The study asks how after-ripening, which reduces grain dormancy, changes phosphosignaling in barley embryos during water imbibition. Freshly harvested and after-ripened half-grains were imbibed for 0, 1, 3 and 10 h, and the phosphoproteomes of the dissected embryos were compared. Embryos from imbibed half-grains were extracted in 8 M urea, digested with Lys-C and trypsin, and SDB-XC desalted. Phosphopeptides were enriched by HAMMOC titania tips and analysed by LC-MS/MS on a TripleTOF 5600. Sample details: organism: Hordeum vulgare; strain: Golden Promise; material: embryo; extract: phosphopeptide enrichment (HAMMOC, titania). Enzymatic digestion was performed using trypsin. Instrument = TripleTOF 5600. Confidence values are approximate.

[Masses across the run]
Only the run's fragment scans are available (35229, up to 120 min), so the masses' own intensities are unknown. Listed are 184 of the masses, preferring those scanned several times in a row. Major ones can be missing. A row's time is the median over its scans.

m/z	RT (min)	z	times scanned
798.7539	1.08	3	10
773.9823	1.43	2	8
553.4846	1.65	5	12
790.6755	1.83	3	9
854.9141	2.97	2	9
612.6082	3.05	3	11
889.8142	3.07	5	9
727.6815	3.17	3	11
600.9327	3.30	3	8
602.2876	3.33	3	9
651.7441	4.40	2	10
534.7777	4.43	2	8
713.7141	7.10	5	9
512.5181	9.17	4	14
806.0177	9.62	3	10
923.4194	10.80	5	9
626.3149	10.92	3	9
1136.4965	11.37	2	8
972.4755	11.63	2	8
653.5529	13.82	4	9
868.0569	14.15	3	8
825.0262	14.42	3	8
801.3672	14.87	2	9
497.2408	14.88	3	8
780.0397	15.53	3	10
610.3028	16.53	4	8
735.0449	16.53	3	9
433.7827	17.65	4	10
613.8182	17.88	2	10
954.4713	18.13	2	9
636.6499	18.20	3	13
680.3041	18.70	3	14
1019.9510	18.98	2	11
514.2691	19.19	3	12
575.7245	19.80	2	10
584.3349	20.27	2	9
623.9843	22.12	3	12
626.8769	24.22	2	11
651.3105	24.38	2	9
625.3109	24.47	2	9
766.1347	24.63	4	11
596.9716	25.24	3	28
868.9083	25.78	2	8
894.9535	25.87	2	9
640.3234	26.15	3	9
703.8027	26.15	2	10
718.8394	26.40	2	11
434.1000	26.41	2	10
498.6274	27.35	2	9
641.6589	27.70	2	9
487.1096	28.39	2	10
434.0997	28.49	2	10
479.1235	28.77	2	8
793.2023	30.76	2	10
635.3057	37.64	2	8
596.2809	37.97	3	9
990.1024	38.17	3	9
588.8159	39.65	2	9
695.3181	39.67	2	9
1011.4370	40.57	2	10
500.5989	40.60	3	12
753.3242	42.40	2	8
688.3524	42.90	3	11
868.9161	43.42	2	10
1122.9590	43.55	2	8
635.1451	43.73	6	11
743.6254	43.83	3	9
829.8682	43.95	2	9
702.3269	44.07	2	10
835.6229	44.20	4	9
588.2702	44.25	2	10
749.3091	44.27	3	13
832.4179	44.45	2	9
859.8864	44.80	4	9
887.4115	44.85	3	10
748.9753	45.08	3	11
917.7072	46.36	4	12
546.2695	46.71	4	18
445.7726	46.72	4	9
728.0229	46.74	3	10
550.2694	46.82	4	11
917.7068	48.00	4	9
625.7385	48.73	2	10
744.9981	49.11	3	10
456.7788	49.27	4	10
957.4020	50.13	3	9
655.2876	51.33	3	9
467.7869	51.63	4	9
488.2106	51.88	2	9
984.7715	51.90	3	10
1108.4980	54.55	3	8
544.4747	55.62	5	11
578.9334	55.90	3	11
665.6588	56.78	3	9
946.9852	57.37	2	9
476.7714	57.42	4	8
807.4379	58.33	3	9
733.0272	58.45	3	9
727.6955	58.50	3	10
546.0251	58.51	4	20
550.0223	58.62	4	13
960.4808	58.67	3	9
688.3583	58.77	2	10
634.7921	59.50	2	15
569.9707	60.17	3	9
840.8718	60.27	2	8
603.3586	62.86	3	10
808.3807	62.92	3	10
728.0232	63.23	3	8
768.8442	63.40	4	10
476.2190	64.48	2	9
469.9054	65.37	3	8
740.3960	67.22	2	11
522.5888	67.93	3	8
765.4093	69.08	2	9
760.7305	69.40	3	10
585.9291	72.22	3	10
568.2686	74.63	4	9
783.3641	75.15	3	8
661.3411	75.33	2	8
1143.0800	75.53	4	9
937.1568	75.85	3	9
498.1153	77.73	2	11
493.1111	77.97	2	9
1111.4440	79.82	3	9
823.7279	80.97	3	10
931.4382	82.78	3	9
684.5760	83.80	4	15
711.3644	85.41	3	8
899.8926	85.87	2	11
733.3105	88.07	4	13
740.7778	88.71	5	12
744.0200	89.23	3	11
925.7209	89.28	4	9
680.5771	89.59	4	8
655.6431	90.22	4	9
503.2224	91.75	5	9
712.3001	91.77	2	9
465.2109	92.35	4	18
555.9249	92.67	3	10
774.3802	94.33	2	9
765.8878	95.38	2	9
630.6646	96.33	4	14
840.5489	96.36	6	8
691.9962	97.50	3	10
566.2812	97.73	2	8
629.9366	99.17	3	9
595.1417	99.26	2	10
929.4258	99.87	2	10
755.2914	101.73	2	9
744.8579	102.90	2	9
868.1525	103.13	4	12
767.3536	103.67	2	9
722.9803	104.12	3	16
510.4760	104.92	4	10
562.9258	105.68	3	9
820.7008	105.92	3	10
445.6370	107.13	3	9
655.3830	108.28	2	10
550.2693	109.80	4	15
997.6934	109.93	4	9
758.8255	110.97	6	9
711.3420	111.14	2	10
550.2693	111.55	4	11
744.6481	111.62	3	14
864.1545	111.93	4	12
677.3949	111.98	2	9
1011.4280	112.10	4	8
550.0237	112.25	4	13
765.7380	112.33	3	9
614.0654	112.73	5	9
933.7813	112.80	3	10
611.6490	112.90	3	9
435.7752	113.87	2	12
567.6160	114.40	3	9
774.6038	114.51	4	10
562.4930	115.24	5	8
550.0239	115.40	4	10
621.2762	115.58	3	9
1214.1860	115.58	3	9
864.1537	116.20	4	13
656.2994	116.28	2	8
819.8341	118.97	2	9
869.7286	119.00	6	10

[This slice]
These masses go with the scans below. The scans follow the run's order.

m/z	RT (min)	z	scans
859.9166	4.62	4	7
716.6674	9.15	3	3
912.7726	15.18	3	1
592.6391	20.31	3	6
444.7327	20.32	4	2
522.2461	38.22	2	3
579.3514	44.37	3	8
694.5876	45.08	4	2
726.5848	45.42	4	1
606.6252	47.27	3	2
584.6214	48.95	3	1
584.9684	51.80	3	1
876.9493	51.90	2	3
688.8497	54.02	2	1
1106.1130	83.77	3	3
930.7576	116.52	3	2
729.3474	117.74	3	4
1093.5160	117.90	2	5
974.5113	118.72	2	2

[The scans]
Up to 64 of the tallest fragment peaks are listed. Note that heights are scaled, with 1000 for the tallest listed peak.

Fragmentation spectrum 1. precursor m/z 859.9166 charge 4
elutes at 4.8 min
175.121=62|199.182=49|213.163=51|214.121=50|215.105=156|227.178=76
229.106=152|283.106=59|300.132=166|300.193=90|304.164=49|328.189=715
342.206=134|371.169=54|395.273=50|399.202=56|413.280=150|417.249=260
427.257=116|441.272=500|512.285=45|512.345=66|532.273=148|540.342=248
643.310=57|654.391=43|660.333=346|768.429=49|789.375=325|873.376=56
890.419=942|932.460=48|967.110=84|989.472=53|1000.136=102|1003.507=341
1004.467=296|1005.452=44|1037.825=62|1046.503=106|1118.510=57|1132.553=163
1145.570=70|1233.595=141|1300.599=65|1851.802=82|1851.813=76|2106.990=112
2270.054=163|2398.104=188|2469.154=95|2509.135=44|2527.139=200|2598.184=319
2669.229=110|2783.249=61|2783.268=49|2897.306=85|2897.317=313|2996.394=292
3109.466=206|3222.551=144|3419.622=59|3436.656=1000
Peptide candidates: {"VDILVNNAAEQYVRPC[Glutathione]ITEITEQDLER": "85%"}
Fragment assignments:
mz,ion
175.121,y1
199.182,int(IL-CO)
214.121,int(VN)
215.105,b2
227.178,int(IL)
300.132,int(NNA)
300.193,a3
304.164,y2
328.189,b3
342.206,int(DIL)
371.169,int(NNAA)
399.202,int(VNNA)
413.280,a4
417.249,y3
441.272,b4
512.345,a5
532.273,y4
540.342,b5
643.310,y5-NH3
654.391,b6
660.333,y5
768.429,b7
789.375,y6
890.419,y7
1003.507,y8
1004.467,y14²⁺
1132.553,y9
1233.595,y10
1851.813,y13
2106.990,y15
2270.054,y16
2398.104,y17
2509.135,y18-H2O
2527.139,y18
2598.184,y19
2669.229,y20
2783.268,y21
2897.306,y22
2996.394,y23
3109.466,y24
3222.551,y25
3436.656,precursor

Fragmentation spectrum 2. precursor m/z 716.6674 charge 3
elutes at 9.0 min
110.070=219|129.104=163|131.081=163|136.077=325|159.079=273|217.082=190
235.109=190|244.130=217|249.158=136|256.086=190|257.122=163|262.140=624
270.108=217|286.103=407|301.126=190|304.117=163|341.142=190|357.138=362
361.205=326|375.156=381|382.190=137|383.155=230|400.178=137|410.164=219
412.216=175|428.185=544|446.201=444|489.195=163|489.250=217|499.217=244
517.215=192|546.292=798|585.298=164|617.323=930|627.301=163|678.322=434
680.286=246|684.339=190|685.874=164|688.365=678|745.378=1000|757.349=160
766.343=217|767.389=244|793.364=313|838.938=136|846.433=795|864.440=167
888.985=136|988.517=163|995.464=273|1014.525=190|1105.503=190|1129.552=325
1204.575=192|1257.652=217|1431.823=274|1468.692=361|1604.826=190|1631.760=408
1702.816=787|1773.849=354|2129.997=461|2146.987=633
Peptide candidates: {"ASDTAAYIKDS[Phospho]VTGAAGGAVDK": "99%"}
Fragment assignments:
mz,ion
129.104,y1-H2O
131.081,a2
136.077,imm. Y
159.079,b2
217.082,int(DT)
235.109,int(AY)
244.130,y2-H2O
262.140,y2
286.103,int(SDT-H2O)
304.117,int(SDT)
357.138,b4-H2O
361.205,y3
375.156,b4
428.185,b5-H2O
499.217,b6-H2O
517.215,b6
546.292,y6
617.323,y7
678.322,y14²⁺
680.286,b7
685.874,y15-H3PO4²⁺
688.365,y8
745.378,y9
766.343,b15²⁺
767.389,y16-H3PO4²⁺
793.364,b8
846.433,y10
995.464,y20²⁺
1014.525,y12-H3PO4
1105.503,b11-H3PO4
1129.552,y13-H3PO4
1204.575,b12-H3PO4
1257.652,y14-H3PO4
1468.692,y15
1604.826,y17-H3PO4
1631.760,y16
1702.816,y17
1773.849,y18

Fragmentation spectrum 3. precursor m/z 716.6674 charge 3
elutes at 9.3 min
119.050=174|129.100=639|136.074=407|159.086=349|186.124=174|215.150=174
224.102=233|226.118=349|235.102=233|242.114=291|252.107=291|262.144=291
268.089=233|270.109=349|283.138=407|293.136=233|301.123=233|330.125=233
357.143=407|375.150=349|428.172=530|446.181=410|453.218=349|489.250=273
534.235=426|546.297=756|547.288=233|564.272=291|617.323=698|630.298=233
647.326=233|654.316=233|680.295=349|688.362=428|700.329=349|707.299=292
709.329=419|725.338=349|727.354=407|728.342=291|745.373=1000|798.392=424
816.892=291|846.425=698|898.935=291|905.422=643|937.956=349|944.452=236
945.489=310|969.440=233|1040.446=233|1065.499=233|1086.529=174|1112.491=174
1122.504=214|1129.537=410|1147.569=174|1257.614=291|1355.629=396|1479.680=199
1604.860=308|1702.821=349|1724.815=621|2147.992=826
Same precursor as scan 2 and at about the same time. The peaks in common include scan 2's b7, y2, y6, y7, y8, y9, y10 and y17.
Peptide candidates: {"ASDTAAYIKDS[Phospho]VTGAAGGAVDK": "80%", "ASDTAAY[Phospho]IKDSVTGAAGGAVDK": "15%"}
Fragment assignments for the first candidate:
mz,ion
136.074,imm. Y
262.144,y2
357.143,b4-H2O
375.150,b4
428.172,b5-H2O
446.181,b5
546.297,y6
617.323,y7
680.295,b7
688.362,y8
745.373,y9
846.425,y10
937.956,y19²⁺
945.489,y11
1112.491,y12
1129.537,y13-H3PO4
1355.629,y14
1604.860,y17-H3PO4
1702.821,y17
2147.992,precursor

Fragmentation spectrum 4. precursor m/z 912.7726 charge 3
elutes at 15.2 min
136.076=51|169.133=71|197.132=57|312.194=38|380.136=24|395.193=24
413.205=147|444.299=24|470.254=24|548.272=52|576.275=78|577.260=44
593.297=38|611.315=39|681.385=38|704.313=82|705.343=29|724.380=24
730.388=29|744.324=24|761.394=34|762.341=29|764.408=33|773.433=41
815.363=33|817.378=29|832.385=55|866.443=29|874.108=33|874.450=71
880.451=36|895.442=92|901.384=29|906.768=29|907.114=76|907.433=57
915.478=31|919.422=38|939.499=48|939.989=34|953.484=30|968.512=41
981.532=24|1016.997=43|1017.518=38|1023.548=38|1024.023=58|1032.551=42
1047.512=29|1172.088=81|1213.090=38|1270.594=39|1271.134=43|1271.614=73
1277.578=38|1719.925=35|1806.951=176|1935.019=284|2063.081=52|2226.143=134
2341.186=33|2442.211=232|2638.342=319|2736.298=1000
Peptide candidates: {"PVTDYQGASSSPSPFSFGSLLS[Phospho]LRR": "90%", "PVTDYQGASSSPSPFSFGS[Phospho]LLSLRR": "10%"}
Fragment assignments for the first candidate:
mz,ion
136.076,imm. Y
169.133,a2
197.132,b2
395.193,b4-H2O
413.205,b4
444.299,y3
548.272,a5
576.275,b5
593.297,y4-H2O
611.315,y4
681.385,y12-H3PO4²⁺
704.313,b6
724.380,y5
730.388,y12²⁺
744.324,b7-NH3
773.433,y14-H3PO4²⁺
815.363,b8-NH3
832.385,b8
906.768,precursor-H2O³⁺
907.114,precursor-NH3³⁺
919.422,b9
939.499,y18-H3PO4²⁺
981.532,y8
1016.997,y19²⁺
1270.594,y23²⁺
1271.134,y24-H3PO4²⁺
1277.578,b13
1719.925,y16-H3PO4
1806.951,y17-H3PO4
1935.019,y19-H3PO4
2063.081,y20-H3PO4
2226.143,y21-H3PO4
2341.186,y22-H3PO4
2442.211,y23-H3PO4

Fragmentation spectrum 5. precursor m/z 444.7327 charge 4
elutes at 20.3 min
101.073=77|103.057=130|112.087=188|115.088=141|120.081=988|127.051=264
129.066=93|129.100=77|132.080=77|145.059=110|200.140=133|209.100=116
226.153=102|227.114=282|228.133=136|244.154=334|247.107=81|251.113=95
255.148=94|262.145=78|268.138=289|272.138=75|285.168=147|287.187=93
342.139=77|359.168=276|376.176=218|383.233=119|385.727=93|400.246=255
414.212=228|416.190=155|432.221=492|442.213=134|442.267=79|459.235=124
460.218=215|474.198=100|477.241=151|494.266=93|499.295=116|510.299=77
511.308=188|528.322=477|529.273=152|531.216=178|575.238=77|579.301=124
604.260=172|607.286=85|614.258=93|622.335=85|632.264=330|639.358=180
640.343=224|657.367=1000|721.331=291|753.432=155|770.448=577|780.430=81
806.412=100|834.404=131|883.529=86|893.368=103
Peptide candidates: {"GDSRDTFNLLEQRPK": "99%"}
Fragment assignments:
mz,ion
112.087,imm. R-NH3
120.081,imm. F
129.100,y1-H2O
145.059,a2
200.140,int(NL-CO)
226.153,y2-H2O
228.133,int(NL)
285.168,int(QR)
359.168,int(DSR)
383.233,y3-NH3
385.727,y6²⁺
416.190,b4
442.267,y7²⁺
499.295,y8²⁺
511.308,y4-NH3
528.322,y4
531.216,b5
614.258,b6-H2O
632.264,b6
639.358,y5-H2O
640.343,y5-NH3
657.367,y5
753.432,y6-NH3
770.448,y6
806.412,b14-H2O²⁺
883.529,y7
893.368,b8

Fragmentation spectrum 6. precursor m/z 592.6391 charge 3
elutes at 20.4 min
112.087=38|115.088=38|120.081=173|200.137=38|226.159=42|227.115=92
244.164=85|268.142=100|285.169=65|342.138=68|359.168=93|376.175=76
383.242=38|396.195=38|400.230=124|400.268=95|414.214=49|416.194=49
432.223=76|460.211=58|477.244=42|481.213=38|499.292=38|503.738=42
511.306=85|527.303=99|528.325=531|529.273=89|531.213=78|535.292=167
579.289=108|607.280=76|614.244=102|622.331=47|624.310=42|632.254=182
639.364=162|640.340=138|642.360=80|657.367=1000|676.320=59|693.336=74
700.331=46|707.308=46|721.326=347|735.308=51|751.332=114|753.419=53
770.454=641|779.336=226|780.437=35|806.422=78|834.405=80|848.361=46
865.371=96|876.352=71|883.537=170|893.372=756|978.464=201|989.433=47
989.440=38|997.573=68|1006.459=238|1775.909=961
Same neutral mass as scan 5, at another charge and at about the same time. The peaks in common include that scan's b5, b6, b8, y4, y5, y6, y7 and y8²⁺.
Peptide candidates: {"GDSRDTFNLLEQRPK": "99%"}
Fragment assignments:
mz,ion
112.087,imm. R-NH3
120.081,imm. F
244.164,y2
285.169,int(QR)
359.168,int(DSR)
383.242,y3-NH3
400.268,y3
416.194,b4
499.292,y8²⁺
503.738,b9²⁺
511.306,y4-NH3
528.325,y4
531.213,b5
535.292,y13³⁺
614.244,b6-H2O
632.254,b6
639.364,y5-H2O
640.340,y5-NH3
657.367,y5
751.332,a7
753.419,y6-NH3
770.454,y6
779.336,b7
876.352,b8-NH3
883.537,y7
893.372,b8
978.464,a9
989.433,b9-NH3
997.573,y8
1006.459,b9
1775.909,precursor

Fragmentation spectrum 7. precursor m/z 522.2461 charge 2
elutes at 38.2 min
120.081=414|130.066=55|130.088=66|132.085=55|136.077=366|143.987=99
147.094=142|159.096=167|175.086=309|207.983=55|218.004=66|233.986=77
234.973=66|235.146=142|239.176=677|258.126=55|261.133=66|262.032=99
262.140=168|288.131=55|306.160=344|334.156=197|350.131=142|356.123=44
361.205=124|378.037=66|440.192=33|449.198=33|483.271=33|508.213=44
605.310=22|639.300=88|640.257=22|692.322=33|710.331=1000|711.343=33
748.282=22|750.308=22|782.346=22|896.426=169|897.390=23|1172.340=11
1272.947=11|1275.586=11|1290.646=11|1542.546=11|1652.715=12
Peptide candidates: {"FWADYVDK": "99%"}
Fragment assignments:
mz,ion
120.081,imm. F
130.088,y1-NH3
136.077,imm. Y
258.126,int(WA)
262.140,y2
306.160,a2
334.156,b2
361.205,y3
440.192,y7-NH3²⁺
639.300,y5
692.322,y6-H2O
710.331,y6
782.346,b6
896.426,y7
897.390,b7

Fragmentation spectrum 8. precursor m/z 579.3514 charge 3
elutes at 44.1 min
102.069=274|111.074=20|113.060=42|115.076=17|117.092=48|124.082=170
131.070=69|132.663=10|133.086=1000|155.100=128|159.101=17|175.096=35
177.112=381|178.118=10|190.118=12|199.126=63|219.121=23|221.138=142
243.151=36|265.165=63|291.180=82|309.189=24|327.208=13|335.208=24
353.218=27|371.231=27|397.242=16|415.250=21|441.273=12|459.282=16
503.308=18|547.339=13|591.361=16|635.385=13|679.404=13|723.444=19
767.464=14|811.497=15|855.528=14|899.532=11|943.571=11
Peptide candidates: no peptide assigned

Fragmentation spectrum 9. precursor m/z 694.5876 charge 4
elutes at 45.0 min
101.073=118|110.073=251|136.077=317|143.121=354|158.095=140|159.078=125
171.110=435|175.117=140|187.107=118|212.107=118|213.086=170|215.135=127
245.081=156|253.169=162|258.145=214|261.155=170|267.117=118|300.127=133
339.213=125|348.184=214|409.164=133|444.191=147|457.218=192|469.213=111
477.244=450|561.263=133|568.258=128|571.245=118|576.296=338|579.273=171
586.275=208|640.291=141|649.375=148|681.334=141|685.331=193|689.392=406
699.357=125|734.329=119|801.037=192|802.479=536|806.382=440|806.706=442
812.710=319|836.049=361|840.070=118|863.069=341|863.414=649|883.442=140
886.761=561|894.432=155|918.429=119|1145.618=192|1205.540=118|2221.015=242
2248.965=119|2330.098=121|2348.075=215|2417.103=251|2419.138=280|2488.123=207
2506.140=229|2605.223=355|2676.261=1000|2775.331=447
Peptide candidates: unknown

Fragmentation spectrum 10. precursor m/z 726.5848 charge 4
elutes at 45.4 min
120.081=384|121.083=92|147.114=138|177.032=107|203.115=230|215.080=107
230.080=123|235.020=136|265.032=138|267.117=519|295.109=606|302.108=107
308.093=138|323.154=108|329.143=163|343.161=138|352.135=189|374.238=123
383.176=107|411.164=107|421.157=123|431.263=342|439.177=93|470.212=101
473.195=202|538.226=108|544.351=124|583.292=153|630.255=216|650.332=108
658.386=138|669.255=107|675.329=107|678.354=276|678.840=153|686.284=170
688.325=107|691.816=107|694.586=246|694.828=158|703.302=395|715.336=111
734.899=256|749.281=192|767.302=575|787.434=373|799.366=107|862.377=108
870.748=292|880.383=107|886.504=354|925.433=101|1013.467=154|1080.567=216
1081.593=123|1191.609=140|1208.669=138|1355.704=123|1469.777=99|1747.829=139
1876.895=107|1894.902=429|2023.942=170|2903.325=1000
Peptide candidates: {"M[Oxidation]FGSVNDIFC[Glutathione]LFQGHVENIGNLK": "90%"}
Fragment assignments:
mz,ion
120.081,imm. F
121.083,imm. F M+1
147.114,y1
267.117,a2
295.109,b2
329.143,int(VND)
343.161,int(NDI)
352.135,b3
374.238,y3
421.157,b4-H2O
431.263,y4
470.212,int(FQGH)
538.226,b5
544.351,y5
658.386,y6
675.329,y15³⁺
678.354,y12²⁺
703.302,b7-CH4SO
734.899,y13²⁺
749.281,b7-H2O
767.302,b7
787.434,y7
862.377,b8-H2O
880.383,b8
886.504,y8
1080.567,y10
1191.609,y11-NH3
1355.704,y12
1876.895,y14
2023.942,y15
2903.325,precursor

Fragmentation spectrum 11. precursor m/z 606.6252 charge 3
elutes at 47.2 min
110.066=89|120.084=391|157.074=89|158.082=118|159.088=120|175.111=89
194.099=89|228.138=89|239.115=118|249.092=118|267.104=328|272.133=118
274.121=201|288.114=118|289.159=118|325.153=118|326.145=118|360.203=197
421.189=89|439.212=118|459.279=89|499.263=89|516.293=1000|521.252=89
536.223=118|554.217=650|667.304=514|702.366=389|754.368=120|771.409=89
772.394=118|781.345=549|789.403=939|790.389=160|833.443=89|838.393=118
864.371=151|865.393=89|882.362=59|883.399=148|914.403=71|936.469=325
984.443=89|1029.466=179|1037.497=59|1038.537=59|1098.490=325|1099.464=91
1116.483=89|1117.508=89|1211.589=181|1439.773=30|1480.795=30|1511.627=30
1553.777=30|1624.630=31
Peptide candidates: {"HETADINTFSWGVANR": "99%"}
Fragment assignments:
mz,ion
120.084,imm. F
239.115,a2
267.104,b2
272.133,y2-NH3
289.159,y2
325.153,b6-H2O²⁺
360.203,y3
421.189,b4-H2O
499.263,y5-NH3
516.293,y5
554.217,b5
667.304,b6
702.366,y6
781.345,b7
789.403,y7
864.371,b8-H2O
936.469,y8
1029.466,b9
1037.497,y9
1098.490,b10-H2O
1099.464,b10-NH3
1116.483,b10

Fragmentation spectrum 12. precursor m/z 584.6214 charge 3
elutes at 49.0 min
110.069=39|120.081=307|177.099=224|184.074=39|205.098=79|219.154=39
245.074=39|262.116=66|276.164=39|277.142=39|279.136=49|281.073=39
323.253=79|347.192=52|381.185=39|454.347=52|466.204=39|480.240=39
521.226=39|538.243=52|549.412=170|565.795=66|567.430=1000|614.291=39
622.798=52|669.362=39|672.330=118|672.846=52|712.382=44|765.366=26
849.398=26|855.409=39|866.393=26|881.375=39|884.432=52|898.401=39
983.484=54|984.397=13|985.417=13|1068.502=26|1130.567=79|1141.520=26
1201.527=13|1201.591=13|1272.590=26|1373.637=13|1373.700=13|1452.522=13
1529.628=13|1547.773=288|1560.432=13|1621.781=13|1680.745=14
Peptide candidates: {"GFGFVNFVHREDAEK": "99%"}
Fragment assignments:
mz,ion
110.069,imm. H
120.081,imm. F
177.099,a2
205.098,b2
262.116,b3
347.192,y3
614.291,y10-NH3²⁺
622.798,y10²⁺
672.330,y11²⁺
765.366,y13-H2O²⁺
884.432,y7
983.484,y8
1130.567,y9
1547.773,y13

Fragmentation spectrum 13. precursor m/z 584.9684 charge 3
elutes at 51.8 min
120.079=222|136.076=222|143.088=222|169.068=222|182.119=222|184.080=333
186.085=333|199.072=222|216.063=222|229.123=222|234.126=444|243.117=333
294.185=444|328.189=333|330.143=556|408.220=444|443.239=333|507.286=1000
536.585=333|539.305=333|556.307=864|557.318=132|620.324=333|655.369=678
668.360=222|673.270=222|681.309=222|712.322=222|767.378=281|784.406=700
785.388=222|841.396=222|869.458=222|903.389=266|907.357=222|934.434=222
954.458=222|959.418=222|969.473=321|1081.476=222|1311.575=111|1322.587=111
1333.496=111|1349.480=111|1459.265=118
Peptide candidates: {"LSNQLVEGQNYVNFK": "90%"}
Fragment assignments:
mz,ion
120.079,imm. F
136.076,imm. Y
294.185,y2
408.220,y3
507.286,y4
556.307,b5
655.369,b6
767.378,y6-NH3
784.406,b7
969.473,y8
1081.476,y9-NH3

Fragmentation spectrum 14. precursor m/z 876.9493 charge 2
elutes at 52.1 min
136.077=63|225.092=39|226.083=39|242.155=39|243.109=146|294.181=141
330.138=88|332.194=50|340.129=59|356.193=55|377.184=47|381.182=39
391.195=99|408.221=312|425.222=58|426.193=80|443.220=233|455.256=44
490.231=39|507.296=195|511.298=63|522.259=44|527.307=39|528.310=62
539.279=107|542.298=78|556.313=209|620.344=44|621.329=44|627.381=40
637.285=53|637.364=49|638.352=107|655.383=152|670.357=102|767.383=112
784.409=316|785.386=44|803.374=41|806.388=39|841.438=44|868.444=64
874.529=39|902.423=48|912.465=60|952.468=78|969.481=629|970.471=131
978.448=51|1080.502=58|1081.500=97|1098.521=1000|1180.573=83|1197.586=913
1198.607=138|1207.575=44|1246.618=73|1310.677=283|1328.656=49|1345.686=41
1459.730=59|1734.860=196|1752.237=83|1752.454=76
Same neutral mass as scan 13, at another charge and at about the same time. The peaks in common include that scan's b5, b6, b7, y2, y3 and y4.
Peptide candidates: {"LSNQLVEGQNYVNFK": "99%"}
Fragment assignments:
mz,ion
136.077,imm. Y
243.109,int(NQ)
294.181,y2
356.193,int(NQL)
377.184,int(NYV)
391.195,y3-NH3
408.221,y3
425.222,b4-H2O
426.193,b4-NH3
443.220,b4
507.296,y4
539.279,b5-NH3
556.313,b5
627.381,a6
637.364,b6-H2O
638.352,b6-NH3
655.383,b6
670.357,y5
767.383,b7-NH3
784.409,b7
841.438,b8
868.444,precursor-NH3²⁺
912.465,y7
952.468,b9-NH3
969.481,b9
1080.502,y9-H2O
1081.500,y9-NH3
1098.521,y9
1180.573,y10-NH3
1197.586,y10
1246.618,b11
1310.677,y11
1328.656,b12-NH3
1345.686,b12
1459.730,b13

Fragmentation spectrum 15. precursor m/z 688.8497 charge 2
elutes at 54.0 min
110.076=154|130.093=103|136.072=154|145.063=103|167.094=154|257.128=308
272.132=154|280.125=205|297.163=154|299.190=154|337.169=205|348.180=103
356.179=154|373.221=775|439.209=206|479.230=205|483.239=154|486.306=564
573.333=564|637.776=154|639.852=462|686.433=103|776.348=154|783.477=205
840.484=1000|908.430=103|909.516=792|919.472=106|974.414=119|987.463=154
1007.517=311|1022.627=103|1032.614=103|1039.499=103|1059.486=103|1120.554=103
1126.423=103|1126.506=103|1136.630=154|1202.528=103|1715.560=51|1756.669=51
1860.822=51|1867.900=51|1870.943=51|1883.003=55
Peptide candidates: {"AANLS[Phospho]GPLSLPTR": "99%"}
Fragment assignments:
mz,ion
257.128,b3
373.221,y3
486.306,y4
573.333,y5
639.852,precursor-H3PO4²⁺
686.433,y6
783.477,y7
840.484,y8
909.516,y9-H3PO4
987.463,b10-NH3
1007.517,y9
1120.554,y10
1136.630,y11-H3PO4

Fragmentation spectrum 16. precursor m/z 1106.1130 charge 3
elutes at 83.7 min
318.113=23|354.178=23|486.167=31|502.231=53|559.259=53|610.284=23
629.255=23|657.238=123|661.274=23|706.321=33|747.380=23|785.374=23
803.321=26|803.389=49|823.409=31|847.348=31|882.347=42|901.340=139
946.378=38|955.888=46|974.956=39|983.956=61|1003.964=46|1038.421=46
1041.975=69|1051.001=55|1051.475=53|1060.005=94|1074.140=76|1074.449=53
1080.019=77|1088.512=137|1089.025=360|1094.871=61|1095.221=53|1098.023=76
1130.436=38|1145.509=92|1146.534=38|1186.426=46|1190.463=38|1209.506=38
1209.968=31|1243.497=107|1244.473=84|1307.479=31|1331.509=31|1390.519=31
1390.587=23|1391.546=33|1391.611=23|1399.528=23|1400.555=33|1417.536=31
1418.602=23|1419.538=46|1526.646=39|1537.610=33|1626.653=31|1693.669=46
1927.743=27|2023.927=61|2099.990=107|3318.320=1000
Peptide candidates: {"EGMGGGGM[Oxidation]HDPFDIFQSFFGGGGNPFGGGGSS[Phospho]R": "40%", "EGMGGGGM[Oxidation]HDPFDIFQSFFGGGGNPFGGGGS[Phospho]SR": "40%", "EGM[Oxidation]GGGGMHDPFDIFQSFFGGGGNPFGGGGS[Phospho]SR": "10%"}
Fragment assignments for the first candidate:
mz,ion
318.113,b3
486.167,y4
502.231,y6-H3PO4
559.259,y7-H3PO4
657.238,y7
706.321,y8-H3PO4
803.389,y9-H3PO4
901.340,y9
1145.509,y14-H3PO4
1243.497,y14
1390.519,y15
1399.528,b14-H2O
1417.536,b14
1526.646,y17-H3PO4
1537.610,y16

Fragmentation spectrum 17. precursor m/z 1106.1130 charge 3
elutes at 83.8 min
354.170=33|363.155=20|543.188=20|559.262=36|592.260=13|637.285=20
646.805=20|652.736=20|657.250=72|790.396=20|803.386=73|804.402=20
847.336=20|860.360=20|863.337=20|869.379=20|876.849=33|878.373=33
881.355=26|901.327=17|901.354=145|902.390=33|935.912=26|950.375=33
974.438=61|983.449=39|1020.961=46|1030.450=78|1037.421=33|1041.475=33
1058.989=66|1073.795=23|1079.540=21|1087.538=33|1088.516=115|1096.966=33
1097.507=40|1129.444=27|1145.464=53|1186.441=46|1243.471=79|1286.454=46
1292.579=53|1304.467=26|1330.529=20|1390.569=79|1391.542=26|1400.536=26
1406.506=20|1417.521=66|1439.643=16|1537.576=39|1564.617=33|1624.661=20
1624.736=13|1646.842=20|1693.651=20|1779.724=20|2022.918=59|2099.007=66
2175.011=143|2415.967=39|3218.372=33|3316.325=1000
Peptide candidates: {"EGMGGGGM[Oxidation]HDPFDIFQSFFGGGGNPFGGGGS[Phospho]SR": "35%", "EGM[Oxidation]GGGGMHDPFDIFQSFFGGGGNPFGGGGS[Phospho]SR": "25%", "EGM[Oxidation]GGGGMHDPFDIFQSFFGGGGNPFGGGGSS[Phospho]R": "25%"}
Fragment assignments for the first candidate:
mz,ion
543.188,y5
559.262,y7-H3PO4
646.805,y15-H3PO4²⁺
652.736,b13²⁺
803.386,y9-H3PO4
876.849,y18²⁺
881.355,b17-H2O²⁺
901.354,y9
974.438,y11-H3PO4
1037.421,b19²⁺
1129.444,y12
1186.441,y13
1243.471,y14
1286.454,b13-H2O
1292.579,y15-H3PO4
1304.467,b13
1330.529,b26²⁺
1390.569,y15
1439.643,y16-H3PO4
1564.617,b15
1624.661,y17
1779.724,b17
2415.967,b24
3316.325,precursor

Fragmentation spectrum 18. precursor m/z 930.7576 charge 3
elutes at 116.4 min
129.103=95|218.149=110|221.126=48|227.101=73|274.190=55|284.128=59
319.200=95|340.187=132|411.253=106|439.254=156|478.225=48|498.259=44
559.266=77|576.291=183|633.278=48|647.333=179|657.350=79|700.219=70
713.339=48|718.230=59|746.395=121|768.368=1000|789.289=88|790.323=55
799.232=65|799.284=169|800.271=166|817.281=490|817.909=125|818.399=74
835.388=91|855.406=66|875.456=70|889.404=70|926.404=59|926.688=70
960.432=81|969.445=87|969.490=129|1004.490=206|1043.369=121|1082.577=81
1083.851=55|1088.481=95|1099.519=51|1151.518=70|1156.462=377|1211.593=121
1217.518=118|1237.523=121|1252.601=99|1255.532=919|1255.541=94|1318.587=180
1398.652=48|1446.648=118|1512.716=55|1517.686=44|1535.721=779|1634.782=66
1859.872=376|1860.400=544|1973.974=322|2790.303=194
Peptide candidates: {"EENDDDVPELVPGETFEEVAQETKA": "99%"}
Fragment assignments:
mz,ion
218.149,y2
227.101,int(PE)
319.200,y3
340.187,int(PEL)
439.254,int(VPEL)
559.266,y5-NH3
576.291,y5
647.333,y6
700.219,b6-H2O
718.230,b6
746.395,y7
768.368,y14²⁺
789.289,a7
799.284,b7-H2O
800.271,b7-NH3
817.281,b7
817.909,y15²⁺
875.456,y8
1004.490,y9
1043.369,b9
1156.462,b10
1237.523,b11-H2O
1252.601,y11
1255.532,b11
1517.686,y14-H2O
1535.721,y14
1634.782,y15
1859.872,y17-NH3
1973.974,y18

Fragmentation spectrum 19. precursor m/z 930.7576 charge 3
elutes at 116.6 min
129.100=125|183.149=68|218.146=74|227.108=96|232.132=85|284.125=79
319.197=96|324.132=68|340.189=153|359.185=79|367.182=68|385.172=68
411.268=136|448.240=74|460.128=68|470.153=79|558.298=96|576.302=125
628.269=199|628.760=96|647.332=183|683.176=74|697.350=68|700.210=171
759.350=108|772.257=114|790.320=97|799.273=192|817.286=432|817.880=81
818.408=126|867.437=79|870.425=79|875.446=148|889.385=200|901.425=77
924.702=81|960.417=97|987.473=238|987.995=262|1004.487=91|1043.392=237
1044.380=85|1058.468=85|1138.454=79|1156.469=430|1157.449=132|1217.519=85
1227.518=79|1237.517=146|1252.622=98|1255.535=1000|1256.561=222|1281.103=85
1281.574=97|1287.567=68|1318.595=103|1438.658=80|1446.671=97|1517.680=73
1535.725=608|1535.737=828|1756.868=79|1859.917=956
Same precursor as scan 18 and at about the same time. The peaks in common include that scan's y2, y3, y5, y6, y8, y9, y11 and y14.
Peptide candidates: {"EENDDDVPELVPGETFEEVAQETKA": "99%"}
Fragment assignments:
mz,ion
218.146,y2
284.125,int(PGE)
319.197,y3
340.189,int(PEL)
385.172,int(PGET)
448.240,y4
460.128,int(NDDD)
470.153,b4-H2O
558.298,y5-H2O
576.302,y5
647.332,y6
700.210,b6-H2O
759.350,y14-H2O²⁺
799.273,b7-H2O
817.286,b7
875.446,y8
987.473,y18²⁺
1004.487,y9
1043.392,b9
1138.454,b10-H2O
1156.469,b10
1237.517,b11-H2O
1252.622,y11
1255.535,b11
1438.658,y13
1535.725,y14
1859.917,y17-NH3

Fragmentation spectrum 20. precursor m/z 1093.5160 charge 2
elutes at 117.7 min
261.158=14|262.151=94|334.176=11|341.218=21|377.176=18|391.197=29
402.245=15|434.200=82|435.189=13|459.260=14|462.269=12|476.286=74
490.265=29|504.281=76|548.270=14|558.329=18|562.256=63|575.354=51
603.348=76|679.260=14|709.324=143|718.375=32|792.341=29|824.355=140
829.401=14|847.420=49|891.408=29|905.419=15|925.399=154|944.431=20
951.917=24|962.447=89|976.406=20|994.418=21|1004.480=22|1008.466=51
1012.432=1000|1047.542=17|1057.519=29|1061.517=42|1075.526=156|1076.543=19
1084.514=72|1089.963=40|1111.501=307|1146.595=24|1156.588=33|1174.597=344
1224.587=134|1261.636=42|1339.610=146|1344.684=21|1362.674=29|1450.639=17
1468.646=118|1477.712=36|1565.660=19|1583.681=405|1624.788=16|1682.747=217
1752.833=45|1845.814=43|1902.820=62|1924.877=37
Peptide candidates: {"GILGYVDEDLVSTDFQGDSR": "99%"}
Fragment assignments:
mz,ion
262.151,y2
334.176,int(LGY)
341.218,b4
377.176,y3
434.200,y4
435.189,int(GYVD)
476.286,a5
504.281,b5
562.256,y5
575.354,a6
603.348,b6
709.324,y6
718.375,b7
792.341,y14²⁺
824.355,y7
829.401,b8-H2O
847.420,b8
925.399,y8
944.431,b9-H2O
951.917,y17²⁺
962.447,b9
994.418,y9-H2O
1008.466,y18²⁺
1012.432,y9
1057.519,b10-H2O
1075.526,b10
1084.514,precursor-H2O²⁺
1111.501,y10
1146.595,a11
1156.588,b11-H2O
1174.597,b11
1224.587,y11
1261.636,b12
1339.610,y12
1344.684,b13-H2O
1362.674,b13
1450.639,y13-H2O
1468.646,y13
1477.712,b14
1565.660,y14-H2O
1583.681,y14
1624.788,b15
1682.747,y15
1752.833,b16
1845.814,y16
1902.820,y17
1924.877,b18

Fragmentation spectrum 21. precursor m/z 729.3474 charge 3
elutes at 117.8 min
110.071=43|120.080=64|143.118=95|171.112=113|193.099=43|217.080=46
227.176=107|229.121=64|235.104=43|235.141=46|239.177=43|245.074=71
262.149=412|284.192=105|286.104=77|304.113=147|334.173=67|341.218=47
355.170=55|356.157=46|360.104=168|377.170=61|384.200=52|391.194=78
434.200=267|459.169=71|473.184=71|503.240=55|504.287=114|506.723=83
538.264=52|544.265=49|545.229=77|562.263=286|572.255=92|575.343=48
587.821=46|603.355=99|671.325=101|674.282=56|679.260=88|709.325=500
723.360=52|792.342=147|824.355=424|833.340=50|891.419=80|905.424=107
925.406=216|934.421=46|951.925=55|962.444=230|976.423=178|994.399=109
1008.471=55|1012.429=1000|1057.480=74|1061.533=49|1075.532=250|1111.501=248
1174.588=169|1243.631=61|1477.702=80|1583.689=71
Same neutral mass as scan 20, in a different charge state and at about the same time. Recurring here: that scan's y7, y8, y9, y10, y14, y14²⁺, y17²⁺ and y18²⁺.
Peptide candidates: {"GILGYVDEDLVSTDFQGDSR": "99%"}
Fragment assignments:
mz,ion
120.080,imm. F
143.118,a2
171.112,b2
217.080,int(TD)
227.176,int(IL)
262.149,y2
284.192,b3
286.104,int(STD-H2O)
304.113,int(STD)
341.218,b4
355.170,y6²⁺
360.104,int(DED)
434.200,y4
504.287,b5
506.723,y9²⁺
545.229,y5-NH3
562.263,y5
603.355,b6
709.325,y6
792.342,y14²⁺
824.355,y7
925.406,y8
951.925,y17²⁺
962.444,b9
1008.471,y18²⁺
1012.429,y9
1075.532,b10
1111.501,y10
1174.588,b11
1243.631,b12-H2O
1477.702,b14
1583.689,y14

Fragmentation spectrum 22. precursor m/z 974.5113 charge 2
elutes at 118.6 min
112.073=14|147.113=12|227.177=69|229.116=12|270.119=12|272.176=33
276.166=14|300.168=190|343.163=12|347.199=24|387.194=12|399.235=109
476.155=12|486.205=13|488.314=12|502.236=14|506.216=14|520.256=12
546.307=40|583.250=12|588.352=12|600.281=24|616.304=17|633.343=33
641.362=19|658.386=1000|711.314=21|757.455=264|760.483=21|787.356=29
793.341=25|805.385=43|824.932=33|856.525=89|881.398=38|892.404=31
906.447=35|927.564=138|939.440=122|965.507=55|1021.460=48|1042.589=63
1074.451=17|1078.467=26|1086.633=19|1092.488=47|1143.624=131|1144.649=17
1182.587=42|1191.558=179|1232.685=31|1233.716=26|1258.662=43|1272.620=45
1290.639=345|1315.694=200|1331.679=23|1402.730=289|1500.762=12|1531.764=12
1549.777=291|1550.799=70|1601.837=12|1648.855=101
Peptide candidates: {"IWVFSGDTDAVVPLTATR": "99%"}
Fragment assignments:
mz,ion
272.176,a2
276.166,y2
300.168,b2
347.199,y3
399.235,b3
520.256,int(WVFS)
546.307,b4
633.343,b5
641.362,y6-NH3
658.386,y6
757.455,y7
805.385,b7
824.932,y16²⁺
856.525,y8
906.447,b8
927.564,y9
965.507,precursor-H2O²⁺
1021.460,b9
1042.589,y10
1092.488,b10
1143.624,y11
1191.558,b11
1258.662,y12
1272.620,b12-H2O
1290.639,b12
1315.694,y13
1402.730,y14
1500.762,b14
1531.764,y15-H2O
1549.777,y15
1601.837,b15
1648.855,y16

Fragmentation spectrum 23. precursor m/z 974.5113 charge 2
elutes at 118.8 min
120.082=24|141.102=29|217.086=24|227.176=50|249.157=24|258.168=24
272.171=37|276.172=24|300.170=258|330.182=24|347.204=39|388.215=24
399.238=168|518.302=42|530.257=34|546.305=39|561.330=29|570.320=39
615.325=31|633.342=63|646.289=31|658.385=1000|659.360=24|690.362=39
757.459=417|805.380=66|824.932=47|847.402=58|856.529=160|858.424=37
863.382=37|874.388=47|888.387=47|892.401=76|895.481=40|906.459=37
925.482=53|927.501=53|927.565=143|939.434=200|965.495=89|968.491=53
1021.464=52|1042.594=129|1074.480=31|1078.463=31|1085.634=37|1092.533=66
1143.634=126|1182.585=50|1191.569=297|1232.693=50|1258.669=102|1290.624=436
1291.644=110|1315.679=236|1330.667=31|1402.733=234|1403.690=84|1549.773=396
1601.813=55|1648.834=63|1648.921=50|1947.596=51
Same precursor as scan 22 and at about the same time. The peaks in common include that scan's y10, y11, y12, y13, y14, y15, y16 and y16²⁺.
Peptide candidates: {"IWVFSGDTDAVVPLTATR": "99%"}
Fragment assignments:
mz,ion
120.082,imm. F
272.171,a2
276.172,y2
300.170,b2
330.182,y3-NH3
347.204,y3
399.238,b3
546.305,b4
561.330,y5
615.325,b5-H2O
633.342,b5
658.385,y6
690.362,b6
757.459,y7
805.380,b7
824.932,y16²⁺
856.529,y8
927.565,y9
965.495,precursor-H2O²⁺
1021.464,b9
1042.594,y10
1074.480,b10-H2O
1143.634,y11
1191.569,b11
1258.669,y12
1290.624,b12
1315.679,y13
1402.733,y14
1549.773,y15
1601.813,b15
1648.834,y16

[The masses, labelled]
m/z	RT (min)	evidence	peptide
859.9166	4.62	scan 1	VDILVNNAAEQYVRPC[Glutathione]ITEITEQDLER
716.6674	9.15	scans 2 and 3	ASDTAAYIKDS[Phospho]VTGAAGGAVDK
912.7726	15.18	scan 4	PVTDYQGASSSPSPFSFGSLLS[Phospho]LRR (site uncertain)
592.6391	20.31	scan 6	GDSRDTFNLLEQRPK
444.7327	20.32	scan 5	GDSRDTFNLLEQRPK
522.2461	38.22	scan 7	FWADYVDK
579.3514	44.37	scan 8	probably an ethoxylated polymer, in a series with steps of C2H4O
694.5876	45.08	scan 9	unassigned
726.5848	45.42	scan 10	M[Oxidation]FGSVNDIFC[Glutathione]LFQGHVENIGNLK
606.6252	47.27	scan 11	HETADINTFSWGVANR
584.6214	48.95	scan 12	GFGFVNFVHREDAEK
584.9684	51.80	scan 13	LSNQLVEGQNYVNFK
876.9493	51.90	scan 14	LSNQLVEGQNYVNFK
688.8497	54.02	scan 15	AANLS[Phospho]GPLSLPTR
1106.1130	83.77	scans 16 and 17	EGMGGGGM[Oxidation]HDPFDIFQSFFGGGGNPFGGGGSS[Phospho]R (site uncertain)
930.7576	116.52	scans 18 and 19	EENDDDVPELVPGETFEEVAQETKA
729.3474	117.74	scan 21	GILGYVDEDLVSTDFQGDSR
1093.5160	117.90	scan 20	GILGYVDEDLVSTDFQGDSR
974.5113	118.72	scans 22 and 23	IWVFSGDTDAVVPLTATR